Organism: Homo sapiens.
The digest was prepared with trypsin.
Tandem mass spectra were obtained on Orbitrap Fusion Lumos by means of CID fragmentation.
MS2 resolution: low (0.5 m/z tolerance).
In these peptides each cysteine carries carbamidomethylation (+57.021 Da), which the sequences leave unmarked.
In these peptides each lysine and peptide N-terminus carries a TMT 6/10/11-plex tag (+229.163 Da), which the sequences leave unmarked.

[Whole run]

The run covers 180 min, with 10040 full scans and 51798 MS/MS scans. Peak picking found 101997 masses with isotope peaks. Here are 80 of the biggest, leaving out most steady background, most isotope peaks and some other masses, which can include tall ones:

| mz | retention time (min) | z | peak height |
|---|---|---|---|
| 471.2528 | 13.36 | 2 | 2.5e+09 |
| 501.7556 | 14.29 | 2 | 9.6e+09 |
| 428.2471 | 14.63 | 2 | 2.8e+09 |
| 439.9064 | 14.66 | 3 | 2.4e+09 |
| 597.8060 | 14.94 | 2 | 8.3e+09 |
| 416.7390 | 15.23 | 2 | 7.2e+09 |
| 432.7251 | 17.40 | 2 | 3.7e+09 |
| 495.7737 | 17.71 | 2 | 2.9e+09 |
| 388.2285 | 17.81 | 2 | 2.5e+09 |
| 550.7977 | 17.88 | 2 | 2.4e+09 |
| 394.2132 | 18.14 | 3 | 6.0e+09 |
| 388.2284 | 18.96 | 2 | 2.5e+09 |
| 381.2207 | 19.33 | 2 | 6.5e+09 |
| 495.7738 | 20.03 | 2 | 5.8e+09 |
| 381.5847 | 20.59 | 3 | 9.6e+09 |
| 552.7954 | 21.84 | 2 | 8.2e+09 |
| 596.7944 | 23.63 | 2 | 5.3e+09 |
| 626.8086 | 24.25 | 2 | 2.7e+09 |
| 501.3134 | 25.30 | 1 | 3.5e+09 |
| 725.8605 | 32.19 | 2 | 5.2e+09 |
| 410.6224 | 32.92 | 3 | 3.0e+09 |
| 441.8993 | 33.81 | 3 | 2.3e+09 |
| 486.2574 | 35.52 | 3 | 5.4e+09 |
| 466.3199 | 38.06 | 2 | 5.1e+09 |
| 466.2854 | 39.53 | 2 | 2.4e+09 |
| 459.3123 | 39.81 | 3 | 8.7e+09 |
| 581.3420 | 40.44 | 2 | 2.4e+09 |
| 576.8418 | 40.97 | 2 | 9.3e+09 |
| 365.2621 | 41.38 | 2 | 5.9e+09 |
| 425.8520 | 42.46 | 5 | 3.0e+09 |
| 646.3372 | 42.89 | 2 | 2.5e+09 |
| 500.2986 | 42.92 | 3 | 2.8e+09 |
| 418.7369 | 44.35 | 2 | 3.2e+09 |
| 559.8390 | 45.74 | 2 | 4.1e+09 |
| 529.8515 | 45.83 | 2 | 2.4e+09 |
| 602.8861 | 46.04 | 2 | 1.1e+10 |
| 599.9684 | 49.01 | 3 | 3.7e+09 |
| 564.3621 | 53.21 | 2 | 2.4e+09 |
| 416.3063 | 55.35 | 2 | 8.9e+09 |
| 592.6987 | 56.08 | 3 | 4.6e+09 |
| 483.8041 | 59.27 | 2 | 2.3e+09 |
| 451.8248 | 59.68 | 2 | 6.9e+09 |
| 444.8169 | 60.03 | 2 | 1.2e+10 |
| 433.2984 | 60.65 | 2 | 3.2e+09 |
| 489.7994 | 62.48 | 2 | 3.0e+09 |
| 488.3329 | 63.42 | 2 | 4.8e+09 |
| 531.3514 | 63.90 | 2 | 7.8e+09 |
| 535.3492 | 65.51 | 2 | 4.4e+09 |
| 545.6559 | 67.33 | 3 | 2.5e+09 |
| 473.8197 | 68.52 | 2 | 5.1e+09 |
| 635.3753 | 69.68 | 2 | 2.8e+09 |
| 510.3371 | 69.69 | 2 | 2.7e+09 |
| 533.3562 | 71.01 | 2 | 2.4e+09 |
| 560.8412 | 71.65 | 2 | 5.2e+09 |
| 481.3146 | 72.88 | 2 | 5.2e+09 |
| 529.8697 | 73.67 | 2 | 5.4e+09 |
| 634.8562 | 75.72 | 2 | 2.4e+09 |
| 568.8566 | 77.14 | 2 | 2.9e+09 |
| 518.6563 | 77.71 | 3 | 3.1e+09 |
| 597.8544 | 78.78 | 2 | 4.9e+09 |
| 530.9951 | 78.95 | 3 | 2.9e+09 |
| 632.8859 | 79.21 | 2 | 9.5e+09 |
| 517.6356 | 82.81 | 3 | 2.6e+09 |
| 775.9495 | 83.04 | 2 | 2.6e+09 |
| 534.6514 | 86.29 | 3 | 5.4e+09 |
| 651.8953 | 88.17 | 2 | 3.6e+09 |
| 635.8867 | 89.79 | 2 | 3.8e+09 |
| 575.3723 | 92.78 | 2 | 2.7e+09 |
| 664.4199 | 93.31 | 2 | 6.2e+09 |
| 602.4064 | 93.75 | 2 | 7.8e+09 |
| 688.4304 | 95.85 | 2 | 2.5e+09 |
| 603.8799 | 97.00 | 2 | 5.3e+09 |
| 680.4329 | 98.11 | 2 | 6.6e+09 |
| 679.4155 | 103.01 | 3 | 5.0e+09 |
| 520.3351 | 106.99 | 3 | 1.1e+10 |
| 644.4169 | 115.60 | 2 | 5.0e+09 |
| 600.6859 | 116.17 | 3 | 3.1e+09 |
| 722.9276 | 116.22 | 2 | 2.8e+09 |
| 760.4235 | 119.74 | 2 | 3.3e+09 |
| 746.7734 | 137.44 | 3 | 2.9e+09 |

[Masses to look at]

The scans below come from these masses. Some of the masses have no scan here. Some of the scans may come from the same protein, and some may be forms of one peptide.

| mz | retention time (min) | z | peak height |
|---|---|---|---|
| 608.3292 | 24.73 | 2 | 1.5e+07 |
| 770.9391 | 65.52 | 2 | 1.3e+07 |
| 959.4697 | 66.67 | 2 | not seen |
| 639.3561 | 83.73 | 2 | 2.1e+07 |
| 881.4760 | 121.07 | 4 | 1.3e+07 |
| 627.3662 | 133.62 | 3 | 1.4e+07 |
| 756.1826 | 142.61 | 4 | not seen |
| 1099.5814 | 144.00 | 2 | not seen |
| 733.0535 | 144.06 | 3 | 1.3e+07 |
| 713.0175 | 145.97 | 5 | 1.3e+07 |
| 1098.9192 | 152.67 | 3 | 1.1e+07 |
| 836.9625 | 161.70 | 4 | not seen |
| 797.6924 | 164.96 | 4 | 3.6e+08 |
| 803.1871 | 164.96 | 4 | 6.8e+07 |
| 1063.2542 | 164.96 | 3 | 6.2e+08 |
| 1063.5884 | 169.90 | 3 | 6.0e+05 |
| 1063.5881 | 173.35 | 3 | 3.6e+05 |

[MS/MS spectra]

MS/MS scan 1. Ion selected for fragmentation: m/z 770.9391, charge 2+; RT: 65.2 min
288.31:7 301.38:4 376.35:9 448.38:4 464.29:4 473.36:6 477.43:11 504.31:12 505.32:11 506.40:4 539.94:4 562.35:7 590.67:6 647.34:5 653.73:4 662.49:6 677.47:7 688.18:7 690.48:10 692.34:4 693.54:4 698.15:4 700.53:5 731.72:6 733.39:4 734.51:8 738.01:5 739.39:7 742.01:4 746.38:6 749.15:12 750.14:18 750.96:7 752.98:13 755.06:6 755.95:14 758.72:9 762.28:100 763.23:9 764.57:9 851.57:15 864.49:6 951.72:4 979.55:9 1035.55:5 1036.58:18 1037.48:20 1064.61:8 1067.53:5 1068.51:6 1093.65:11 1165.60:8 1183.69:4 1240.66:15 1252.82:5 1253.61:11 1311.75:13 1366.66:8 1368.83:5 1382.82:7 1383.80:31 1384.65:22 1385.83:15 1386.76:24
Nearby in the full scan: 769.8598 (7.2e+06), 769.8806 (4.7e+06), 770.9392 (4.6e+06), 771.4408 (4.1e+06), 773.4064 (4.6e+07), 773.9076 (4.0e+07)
Rank 1: AFNQSSSLTK - 99%
Source protein: Zinc finger protein 93 (ZNF93, P35789)
Marked peaks:
376.35: y1
477.43: y2
677.47: y4
764.57: y5
851.57: y6
979.55: y7
1093.65: y8
1240.66: y9
301.38: b1
448.38: b2
562.35: b3
690.48: b4
864.49: b6
1064.61: b8
1165.60: b9
662.49: a4
1036.58: a8
762.28: precursor-H2O²⁺

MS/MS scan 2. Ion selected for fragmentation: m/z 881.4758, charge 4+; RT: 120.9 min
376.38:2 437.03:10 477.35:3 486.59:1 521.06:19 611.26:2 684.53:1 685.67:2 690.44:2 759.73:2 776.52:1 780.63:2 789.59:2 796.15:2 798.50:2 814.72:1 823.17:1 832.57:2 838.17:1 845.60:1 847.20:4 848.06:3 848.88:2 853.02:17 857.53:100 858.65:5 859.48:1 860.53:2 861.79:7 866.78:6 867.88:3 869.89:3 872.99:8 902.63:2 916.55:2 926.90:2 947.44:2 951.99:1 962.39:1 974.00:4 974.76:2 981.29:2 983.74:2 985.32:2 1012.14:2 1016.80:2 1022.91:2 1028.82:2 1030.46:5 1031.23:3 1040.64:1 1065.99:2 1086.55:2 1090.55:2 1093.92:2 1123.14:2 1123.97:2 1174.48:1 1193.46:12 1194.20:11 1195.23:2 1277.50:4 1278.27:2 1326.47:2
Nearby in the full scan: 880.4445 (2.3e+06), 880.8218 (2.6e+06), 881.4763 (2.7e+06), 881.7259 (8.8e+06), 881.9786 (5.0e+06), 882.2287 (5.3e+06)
Rank 1: KLGDVS[+79.9663]PTQIDVSQFGSFKEDTK - 95%
Source protein: Microtubule-associated protein 1B (MAP1B, P46821)
Marked peaks:
477.35: y2
866.78: y11²⁺
1193.46: y17²⁺
1326.47: y19²⁺
437.03: b4²⁺
789.59: b10²⁺
847.20: b11²⁺
1277.50: y19-H3PO4²⁺
521.06: b6-H3PO4²⁺
1028.82: b15-H3PO4²⁺

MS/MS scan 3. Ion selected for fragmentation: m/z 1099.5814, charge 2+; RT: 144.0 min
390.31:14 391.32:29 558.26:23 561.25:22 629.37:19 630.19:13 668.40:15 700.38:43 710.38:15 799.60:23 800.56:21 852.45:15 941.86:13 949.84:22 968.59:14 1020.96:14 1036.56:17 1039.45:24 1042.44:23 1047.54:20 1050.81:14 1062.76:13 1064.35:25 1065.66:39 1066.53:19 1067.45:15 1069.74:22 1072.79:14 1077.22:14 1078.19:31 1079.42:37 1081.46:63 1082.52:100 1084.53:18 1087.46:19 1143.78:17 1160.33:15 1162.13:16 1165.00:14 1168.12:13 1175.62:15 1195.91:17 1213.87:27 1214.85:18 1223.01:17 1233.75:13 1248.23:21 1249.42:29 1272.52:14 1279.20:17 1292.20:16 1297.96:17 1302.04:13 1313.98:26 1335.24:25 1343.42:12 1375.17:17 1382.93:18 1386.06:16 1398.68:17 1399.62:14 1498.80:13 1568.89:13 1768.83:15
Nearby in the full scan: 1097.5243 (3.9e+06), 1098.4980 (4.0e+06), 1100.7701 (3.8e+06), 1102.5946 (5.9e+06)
Rank 1: SIQAAVSVDPFYEMLAAR picked at isotope +1 - 30%; AEEASSWGQFGLSSRK - 10%
Source protein: Cytohesin-2 (CYTH2, Q99418), if the peptide is right
Marked peaks, taking the likeliest candidate:
561.25: y5
1398.68: y12
1568.89: y14
558.26: b3
629.37: b4
700.38: b5
799.60: b6
968.59: b8-NH3
1082.52: b9-H2O
1399.62: y12+i

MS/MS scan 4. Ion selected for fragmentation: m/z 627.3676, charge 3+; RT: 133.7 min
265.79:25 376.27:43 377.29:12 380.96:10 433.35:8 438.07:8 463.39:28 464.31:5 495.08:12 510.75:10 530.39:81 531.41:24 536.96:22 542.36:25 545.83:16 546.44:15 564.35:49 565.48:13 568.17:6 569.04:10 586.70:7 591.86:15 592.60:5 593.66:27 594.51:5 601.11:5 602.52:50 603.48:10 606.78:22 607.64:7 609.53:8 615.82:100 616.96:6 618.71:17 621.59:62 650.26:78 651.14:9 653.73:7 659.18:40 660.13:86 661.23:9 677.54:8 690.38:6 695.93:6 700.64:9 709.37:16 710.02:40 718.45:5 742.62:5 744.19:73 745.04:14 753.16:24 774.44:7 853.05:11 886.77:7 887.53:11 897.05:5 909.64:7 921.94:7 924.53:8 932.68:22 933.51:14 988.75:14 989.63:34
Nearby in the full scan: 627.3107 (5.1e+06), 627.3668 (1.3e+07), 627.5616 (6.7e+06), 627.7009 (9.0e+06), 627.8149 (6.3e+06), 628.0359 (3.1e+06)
Rank 1: FQIGELANTLTSK - 99%
Source protein: Formin-binding protein 4 (FNBP4, Q8N3X1)
Marked peaks:
376.27: y1
463.39: y2
564.35: y3
677.54: y4
988.75: b7
495.08: b7²⁺
602.52: b9²⁺
659.18: b10²⁺
709.37: b11²⁺
546.44: y3-H2O
700.64: b11-H2O²⁺
621.59: precursor-H2O³⁺
464.31: y2+i
565.48: y3+i

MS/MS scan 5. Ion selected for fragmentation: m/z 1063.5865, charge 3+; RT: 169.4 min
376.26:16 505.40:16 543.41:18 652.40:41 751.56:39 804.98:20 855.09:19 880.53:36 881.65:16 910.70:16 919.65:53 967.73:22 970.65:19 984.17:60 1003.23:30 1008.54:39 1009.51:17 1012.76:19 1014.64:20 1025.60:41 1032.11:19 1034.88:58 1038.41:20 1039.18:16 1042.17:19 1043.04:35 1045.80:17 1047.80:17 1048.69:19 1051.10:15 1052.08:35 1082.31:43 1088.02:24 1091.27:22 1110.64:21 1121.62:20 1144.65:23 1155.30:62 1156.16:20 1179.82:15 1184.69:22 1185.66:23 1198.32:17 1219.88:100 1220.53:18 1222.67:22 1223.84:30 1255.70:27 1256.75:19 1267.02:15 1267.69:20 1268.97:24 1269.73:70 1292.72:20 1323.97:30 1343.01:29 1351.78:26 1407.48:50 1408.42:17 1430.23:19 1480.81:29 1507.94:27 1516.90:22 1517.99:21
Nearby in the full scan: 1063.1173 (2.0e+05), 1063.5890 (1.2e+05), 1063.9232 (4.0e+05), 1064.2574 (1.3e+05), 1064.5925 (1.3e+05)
Rank 1: no peptide assigned

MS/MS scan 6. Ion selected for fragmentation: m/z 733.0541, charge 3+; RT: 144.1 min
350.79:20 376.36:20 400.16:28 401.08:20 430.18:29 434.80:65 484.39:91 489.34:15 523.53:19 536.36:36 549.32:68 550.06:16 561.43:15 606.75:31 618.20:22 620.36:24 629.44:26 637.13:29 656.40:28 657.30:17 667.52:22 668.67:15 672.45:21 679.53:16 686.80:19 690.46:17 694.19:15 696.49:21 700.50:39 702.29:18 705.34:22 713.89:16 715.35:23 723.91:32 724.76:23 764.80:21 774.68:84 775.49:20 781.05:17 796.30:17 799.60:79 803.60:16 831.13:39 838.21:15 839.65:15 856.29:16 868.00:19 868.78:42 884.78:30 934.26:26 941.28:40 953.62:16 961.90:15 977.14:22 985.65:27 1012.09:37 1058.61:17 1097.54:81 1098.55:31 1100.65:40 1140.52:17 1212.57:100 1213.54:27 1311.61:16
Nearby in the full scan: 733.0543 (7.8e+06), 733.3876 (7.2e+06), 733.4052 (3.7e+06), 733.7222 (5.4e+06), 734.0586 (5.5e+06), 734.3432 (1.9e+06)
Rank 1: SIQAAVSVDPFYEMLAAR - 99%
Source protein: Cytohesin-2 (CYTH2, Q99418)
Marked peaks:
561.43: y5
690.46: y6
1097.54: y9
549.32: y9²⁺
1212.57: y10
606.75: y10²⁺
1311.61: y11
656.40: y11²⁺
629.44: b4
799.60: b6
985.65: b8
1100.65: b9
1012.09: b17²⁺
430.18: y4 or b2
672.45: a5 or y6-H2O
884.78: y16²⁺ or b14²⁺
941.28: y17²⁺ or b15²⁺
1098.55: y9+i
1213.54: y10+i

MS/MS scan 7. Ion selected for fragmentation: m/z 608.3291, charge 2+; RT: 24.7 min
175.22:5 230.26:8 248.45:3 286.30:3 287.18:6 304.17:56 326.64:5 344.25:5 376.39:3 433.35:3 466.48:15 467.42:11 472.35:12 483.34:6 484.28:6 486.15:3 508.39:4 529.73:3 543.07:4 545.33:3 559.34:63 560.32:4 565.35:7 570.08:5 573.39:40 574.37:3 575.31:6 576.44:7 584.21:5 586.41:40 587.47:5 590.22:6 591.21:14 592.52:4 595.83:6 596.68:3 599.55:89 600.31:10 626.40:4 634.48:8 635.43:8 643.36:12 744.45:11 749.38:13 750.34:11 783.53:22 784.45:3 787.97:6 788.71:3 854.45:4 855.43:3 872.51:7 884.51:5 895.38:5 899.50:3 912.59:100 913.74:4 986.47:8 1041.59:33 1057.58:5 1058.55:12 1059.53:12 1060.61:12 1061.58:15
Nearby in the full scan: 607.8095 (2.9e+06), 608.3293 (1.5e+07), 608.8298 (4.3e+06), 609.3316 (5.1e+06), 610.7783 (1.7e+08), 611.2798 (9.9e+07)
Rank 1: NQTPIEER - 99%
Source protein: Zinc finger protein 1 homolog (ZFP1, Q6P2D0)
Marked peaks:
175.22: y1
304.17: y2
433.35: y3
643.36: y5
744.45: y6
872.51: y7
344.25: b1
472.35: b2
573.39: b3
783.53: b5
912.59: b6
1041.59: b7
286.30: y2-H2O
287.18: y2-NH3
626.40: y5-NH3
854.45: y7-H2O
545.33: a3
884.51: a6
599.55: precursor-H2O²⁺
574.37: b3+i
784.45: b5+i
913.74: b6+i

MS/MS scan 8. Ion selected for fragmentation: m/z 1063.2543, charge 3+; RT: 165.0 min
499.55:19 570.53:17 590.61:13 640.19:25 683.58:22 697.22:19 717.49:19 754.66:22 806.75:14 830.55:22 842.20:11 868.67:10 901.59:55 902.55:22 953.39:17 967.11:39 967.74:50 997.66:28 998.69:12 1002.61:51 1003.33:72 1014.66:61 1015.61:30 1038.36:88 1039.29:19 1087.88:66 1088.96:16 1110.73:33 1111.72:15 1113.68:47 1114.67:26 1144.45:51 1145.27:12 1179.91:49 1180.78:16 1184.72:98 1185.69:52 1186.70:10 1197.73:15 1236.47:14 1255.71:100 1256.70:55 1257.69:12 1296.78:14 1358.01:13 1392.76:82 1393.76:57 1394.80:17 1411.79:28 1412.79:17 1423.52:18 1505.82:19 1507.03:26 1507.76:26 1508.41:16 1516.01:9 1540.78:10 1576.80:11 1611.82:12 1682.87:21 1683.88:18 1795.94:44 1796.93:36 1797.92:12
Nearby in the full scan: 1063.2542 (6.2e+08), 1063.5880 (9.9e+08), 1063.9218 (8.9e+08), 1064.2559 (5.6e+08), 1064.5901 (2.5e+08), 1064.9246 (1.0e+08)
Rank 1: IGGILANELSVDEAALHAAVIAINEAIDR - 99%
Source protein: Ras GTPase-activating-like protein IQGAP1 (IQGAP1, P46940)
Marked peaks:
717.49: y6
830.55: y7
901.59: y8
1014.66: y9
1113.68: y10
1184.72: y11
1255.71: y12
1392.76: y13
697.22: y13²⁺
1505.82: y14
1576.80: y15
1423.52: y28²⁺
570.53: b4
683.58: b5
754.66: b6
868.67: b7
997.66: b8
1110.73: b9
1197.73: b10
1296.78: b11
1411.79: b12
1540.78: b13
1611.82: b14
806.75: b14²⁺
1682.87: b15
842.20: b15²⁺
1795.94: b16
967.11: b17²⁺
1002.61: b18²⁺
1038.36: b19²⁺
1087.88: b20²⁺
1144.45: b21²⁺
1179.91: b22²⁺
1236.47: b23²⁺
1358.01: b25²⁺
1507.76: b28²⁺
902.55: y8+i
998.69: b8+i
1015.61: y9+i
1111.72: b9+i
1114.67: y10+i
1185.69: y11+i
1256.70: y12+i
1393.76: y13+i
1412.79: b12+i
1683.88: b15+i
1796.93: b16+i

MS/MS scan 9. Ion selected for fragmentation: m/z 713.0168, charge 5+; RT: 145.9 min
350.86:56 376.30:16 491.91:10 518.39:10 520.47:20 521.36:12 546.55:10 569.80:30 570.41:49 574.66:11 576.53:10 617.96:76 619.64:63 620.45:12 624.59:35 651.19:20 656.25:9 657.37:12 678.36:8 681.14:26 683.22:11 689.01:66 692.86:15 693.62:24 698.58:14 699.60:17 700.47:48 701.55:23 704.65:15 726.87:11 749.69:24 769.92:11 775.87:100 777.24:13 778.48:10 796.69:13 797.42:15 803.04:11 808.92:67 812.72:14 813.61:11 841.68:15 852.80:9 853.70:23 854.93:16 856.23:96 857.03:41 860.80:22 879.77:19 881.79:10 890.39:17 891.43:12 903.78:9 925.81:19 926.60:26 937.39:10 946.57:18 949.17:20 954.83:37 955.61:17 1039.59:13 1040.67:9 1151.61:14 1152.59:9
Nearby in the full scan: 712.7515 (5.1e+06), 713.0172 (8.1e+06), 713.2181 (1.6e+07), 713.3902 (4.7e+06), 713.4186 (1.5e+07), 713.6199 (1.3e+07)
Rank 1: NLISPDLGVVFLNVPENLKNPEPNIK - 99%
Source protein: Microtubule-associated protein 1B (MAP1B, P46821)
Marked peaks:
376.30: y1
700.47: y4
350.86: y4²⁺
926.60: y6
699.60: y8²⁺
689.01: y14³⁺
775.87: y16³⁺
808.92: y17³⁺
570.41: b3
657.37: b4
1039.59: b8
619.64: b10²⁺
856.23: b14²⁺
701.55: y4+i

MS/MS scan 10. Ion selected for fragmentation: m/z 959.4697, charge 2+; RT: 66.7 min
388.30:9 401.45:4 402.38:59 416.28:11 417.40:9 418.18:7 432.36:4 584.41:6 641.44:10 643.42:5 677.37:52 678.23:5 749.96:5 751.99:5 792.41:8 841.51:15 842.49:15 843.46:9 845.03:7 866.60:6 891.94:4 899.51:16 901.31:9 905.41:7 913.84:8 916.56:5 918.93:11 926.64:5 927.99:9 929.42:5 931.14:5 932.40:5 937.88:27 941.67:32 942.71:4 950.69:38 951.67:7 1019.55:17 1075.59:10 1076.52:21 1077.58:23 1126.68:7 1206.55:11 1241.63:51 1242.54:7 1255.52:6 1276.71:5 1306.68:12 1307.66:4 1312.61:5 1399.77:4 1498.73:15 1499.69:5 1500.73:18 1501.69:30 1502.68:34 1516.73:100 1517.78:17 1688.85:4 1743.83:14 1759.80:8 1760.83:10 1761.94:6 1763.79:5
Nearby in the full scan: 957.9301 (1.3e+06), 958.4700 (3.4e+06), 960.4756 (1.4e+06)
Rank 1: GDPLGTEGGLDASNTER - 99%
Source protein: Receptor-type tyrosine-protein phosphatase eta (PTPRJ, Q12913)
Marked peaks:
677.37: y6
792.41: y7
905.41: y8
1019.55: y10
1306.68: y13
1516.73: y15
402.38: b2
899.51: b7
1126.68: b10
1241.63: b11
1312.61: b12
1399.77: b13
1743.83: b16
388.30: y3-NH3
1498.73: y15-H2O
749.96: y15-H2O²⁺
584.41: a4
641.44: a5
950.69: precursor-H2O²⁺
678.23: y6+i
1242.54: b11+i
1307.66: y13+i
1517.78: y15+i

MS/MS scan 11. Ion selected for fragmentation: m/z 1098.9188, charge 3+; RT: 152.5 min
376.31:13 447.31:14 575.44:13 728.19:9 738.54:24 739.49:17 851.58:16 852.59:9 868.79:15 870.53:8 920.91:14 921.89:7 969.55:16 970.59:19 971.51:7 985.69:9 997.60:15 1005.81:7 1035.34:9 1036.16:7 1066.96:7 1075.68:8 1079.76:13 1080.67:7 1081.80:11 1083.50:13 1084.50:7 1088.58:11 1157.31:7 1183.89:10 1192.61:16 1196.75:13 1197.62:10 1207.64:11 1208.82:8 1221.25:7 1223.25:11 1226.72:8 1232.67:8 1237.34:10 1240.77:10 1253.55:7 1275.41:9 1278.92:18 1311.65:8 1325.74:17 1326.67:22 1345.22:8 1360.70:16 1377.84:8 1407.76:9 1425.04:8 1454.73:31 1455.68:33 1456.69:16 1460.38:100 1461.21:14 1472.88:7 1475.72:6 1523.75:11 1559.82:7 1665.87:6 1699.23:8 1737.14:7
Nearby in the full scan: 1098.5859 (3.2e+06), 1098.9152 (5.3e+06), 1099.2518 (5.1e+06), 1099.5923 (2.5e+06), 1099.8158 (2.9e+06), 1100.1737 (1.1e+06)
Rank 1: NPNAMLVNLEEPLASTYQ[+0.9840]DILYQAK - 60%; NPNAMLVN[+0.9840]LEEPLASTYQDILYQAK - 10%; NPNAMLVNLEEPLASTYQDILYQAK picked at isotope +1 - 10%; N[+0.9840]PNAMLVNLEEPLASTYQDILYQAK - 5%
Source protein: Ras GTPase-activating-like protein IQGAP1 (IQGAP1, P46940)
Marked peaks, taking the likeliest candidate:
376.31: y1
447.31: y2
575.44: y3
738.54: y4
851.58: y5
1079.76: y7
1472.88: y10
1559.82: y11
920.91: y14²⁺
985.69: y15²⁺
870.53: b6
969.55: b7
1083.50: b8
1196.75: b9
1325.74: b10
1454.73: b11
868.79: b14²⁺
1360.70: b22²⁺
1425.04: b23²⁺
1460.38: b24²⁺
1035.34: b17-H2O²⁺
1157.31: b19-H2O²⁺
852.59: y5+i
1080.67: y7+i
1084.50: b8+i
1197.62: b9+i

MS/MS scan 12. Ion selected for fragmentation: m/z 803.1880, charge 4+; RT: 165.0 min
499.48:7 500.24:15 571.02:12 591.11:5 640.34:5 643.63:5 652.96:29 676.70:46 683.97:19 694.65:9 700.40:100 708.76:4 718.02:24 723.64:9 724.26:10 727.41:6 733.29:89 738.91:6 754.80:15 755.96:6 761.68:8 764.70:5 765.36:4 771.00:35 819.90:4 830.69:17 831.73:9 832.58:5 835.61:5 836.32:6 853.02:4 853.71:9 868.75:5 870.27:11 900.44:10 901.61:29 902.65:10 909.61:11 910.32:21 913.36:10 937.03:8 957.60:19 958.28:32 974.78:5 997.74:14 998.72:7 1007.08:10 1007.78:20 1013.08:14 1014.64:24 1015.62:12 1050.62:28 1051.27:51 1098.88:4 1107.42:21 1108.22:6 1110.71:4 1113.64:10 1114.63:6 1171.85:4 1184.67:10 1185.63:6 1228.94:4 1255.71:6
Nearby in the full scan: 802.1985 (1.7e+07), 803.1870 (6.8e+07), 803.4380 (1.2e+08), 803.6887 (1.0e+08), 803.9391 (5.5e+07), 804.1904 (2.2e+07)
Rank 1: none found

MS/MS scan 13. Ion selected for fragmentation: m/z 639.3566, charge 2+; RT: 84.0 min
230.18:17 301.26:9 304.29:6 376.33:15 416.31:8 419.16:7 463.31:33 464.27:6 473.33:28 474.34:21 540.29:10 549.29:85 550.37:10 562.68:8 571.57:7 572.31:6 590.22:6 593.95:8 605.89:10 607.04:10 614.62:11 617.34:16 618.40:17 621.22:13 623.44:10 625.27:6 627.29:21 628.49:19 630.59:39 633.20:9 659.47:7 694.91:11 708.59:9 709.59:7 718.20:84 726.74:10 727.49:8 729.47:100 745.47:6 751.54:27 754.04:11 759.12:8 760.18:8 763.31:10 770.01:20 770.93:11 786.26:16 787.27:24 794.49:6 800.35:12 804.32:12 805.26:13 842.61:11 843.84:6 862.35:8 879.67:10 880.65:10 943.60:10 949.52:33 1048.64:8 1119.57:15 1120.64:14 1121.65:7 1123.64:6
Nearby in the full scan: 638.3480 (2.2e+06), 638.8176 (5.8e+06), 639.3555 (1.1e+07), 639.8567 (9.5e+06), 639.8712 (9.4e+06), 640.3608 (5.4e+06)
Rank 1: no confident match

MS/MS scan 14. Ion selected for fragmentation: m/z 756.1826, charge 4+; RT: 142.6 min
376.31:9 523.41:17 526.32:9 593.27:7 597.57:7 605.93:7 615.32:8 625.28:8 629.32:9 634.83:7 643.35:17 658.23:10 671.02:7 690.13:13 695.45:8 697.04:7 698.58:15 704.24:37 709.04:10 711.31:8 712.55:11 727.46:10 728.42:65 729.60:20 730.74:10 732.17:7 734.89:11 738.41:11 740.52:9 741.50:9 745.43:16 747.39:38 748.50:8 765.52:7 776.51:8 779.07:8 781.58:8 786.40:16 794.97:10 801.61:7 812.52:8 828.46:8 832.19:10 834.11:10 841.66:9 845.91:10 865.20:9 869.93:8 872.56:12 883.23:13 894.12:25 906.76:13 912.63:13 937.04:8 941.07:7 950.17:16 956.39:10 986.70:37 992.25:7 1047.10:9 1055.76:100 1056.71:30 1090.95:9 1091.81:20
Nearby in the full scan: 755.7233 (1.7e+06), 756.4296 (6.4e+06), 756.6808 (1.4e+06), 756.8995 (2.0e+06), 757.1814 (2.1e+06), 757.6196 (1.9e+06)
Rank 1: GVAASLLAPLLPEGIKEEEERWR - 90%
Source protein: Formin-binding protein 4 (FNBP4, Q8N3X1)
Marked peaks:
845.91: y11²⁺
894.12: y12²⁺
1055.76: y15²⁺
704.24: y15³⁺
1090.95: y16²⁺
615.32: b5
728.42: b6
841.66: b7
912.63: b8
629.32: y4-NH3
729.60: b6+i

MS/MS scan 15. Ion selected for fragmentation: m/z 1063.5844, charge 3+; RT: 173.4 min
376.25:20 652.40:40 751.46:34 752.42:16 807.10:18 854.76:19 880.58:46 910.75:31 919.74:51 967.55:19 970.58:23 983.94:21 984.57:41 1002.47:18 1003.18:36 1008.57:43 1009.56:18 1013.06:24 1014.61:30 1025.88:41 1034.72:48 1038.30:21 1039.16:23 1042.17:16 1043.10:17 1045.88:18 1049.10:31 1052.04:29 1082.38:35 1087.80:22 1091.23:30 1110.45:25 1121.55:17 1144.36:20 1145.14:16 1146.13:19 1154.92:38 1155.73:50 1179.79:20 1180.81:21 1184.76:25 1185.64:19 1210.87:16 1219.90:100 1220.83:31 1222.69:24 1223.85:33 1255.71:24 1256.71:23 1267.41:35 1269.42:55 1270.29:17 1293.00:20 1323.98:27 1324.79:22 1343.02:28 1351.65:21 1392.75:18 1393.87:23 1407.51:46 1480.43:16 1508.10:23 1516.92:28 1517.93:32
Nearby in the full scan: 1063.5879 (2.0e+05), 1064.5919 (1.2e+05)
Rank 1: IGGILAN[+0.9840]ELSVDEAALHAAVIAINEAIDR - 30%
Source protein: Ras GTPase-activating-like protein IQGAP1 (IQGAP1, P46940), if the peptide is right
Marked peaks:
1014.61: y9
1184.76: y11
1255.71: y12
1392.75: y13
807.10: b14²⁺
967.55: b17²⁺
1003.18: b18²⁺
1393.87: b26²⁺
1508.10: b28²⁺
970.58: a8
1185.64: y11+i
1256.71: y12+i

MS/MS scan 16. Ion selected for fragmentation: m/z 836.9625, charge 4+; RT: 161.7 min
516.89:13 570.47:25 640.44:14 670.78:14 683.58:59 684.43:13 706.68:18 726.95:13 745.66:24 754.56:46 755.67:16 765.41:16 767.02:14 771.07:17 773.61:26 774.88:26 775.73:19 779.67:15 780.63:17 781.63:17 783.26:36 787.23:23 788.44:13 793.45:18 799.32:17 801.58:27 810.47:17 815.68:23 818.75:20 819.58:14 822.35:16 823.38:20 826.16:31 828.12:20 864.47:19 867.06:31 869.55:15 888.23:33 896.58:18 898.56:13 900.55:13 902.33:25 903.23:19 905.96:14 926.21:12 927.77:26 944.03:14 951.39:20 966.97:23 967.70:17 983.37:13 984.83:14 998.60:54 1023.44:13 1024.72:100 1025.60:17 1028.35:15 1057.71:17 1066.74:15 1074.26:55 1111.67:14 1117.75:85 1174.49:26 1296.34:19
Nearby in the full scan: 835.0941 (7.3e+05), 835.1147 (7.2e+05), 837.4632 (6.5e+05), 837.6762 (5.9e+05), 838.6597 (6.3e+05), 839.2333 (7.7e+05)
Rank 1: IGGILAN[+0.9840]ELSVDEAALHAAVIAINEAIDRR - 95%
Source protein: Ras GTPase-activating-like protein IQGAP1 (IQGAP1, P46940)
Marked peaks:
1057.71: y9
867.06: y16²⁺
1024.72: y19²⁺
1074.26: y20²⁺
1117.75: y21²⁺
1174.49: y22²⁺
783.26: y22³⁺
826.16: y23³⁺
1296.34: y24²⁺
888.23: y25³⁺
570.47: b4
754.56: b6
869.55: b7
998.60: b8
1111.67: b9
683.58: b5 or y19³⁺
755.67: b6+i

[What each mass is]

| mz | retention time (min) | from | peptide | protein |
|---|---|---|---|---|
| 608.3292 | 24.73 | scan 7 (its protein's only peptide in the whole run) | NQTPIEER | ZFP1 (rests on one peptide) |
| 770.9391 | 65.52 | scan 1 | AFNQSSSLTK | ZNF93 |
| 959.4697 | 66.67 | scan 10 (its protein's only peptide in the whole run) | GDPLGTEGGLDASNTER | PTPRJ (rests on one peptide) |
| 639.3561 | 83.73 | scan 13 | unassigned | - |
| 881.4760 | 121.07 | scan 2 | KLGDVS[+79.9663]PTQIDVSQFGSFKEDTK | MAP1B |
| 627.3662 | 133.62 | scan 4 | FQIGELANTLTSK | FNBP4 |
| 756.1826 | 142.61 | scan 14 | GVAASLLAPLLPEGIKEEEERWR | FNBP4 |
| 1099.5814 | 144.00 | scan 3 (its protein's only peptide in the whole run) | SIQAAVSVDPFYEMLAAR picked at isotope +1 (only a guess) | CYTH2, if the peptide is right (rests on one peptide) |
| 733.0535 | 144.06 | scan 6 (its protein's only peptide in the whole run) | SIQAAVSVDPFYEMLAAR | CYTH2 (rests on one peptide) |
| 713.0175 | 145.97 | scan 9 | NLISPDLGVVFLNVPENLKNPEPNIK | MAP1B |
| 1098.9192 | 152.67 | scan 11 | NPNAMLVNLEEPLASTYQ[+0.9840]DILYQAK (modification uncertain) | IQGAP1 |
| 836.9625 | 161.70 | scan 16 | IGGILAN[+0.9840]ELSVDEAALHAAVIAINEAIDRR | IQGAP1 |
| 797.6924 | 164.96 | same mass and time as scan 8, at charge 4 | IGGILANELSVDEAALHAAVIAINEAIDR | IQGAP1 |
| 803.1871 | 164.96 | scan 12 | unassigned | - |
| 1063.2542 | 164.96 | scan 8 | IGGILANELSVDEAALHAAVIAINEAIDR | IQGAP1 |
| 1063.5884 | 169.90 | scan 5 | unassigned | - |
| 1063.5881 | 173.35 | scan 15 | IGGILAN[+0.9840]ELSVDEAALHAAVIAINEAIDR (only a guess) | IQGAP1, if the peptide is right |

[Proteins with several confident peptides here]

- Scans 2 and 9: 2 peptides of Microtubule-associated protein 1B (MAP1B, P46821). These scans cover residues 348-373 and 1496-1518 of its 2468 residues.
- Scans 4 and 14: 2 peptides of Formin-binding protein 4 (FNBP4, Q8N3X1). These scans cover residues 320-342 and 528-540 of its 1017 residues.
- Scans 8, 11 and 16: 3 peptides of Ras GTPase-activating-like protein IQGAP1 (IQGAP1, P46940). These scans cover residues 202-231 and 242-266 of its 1657 residues. Scan 15 may belong here too.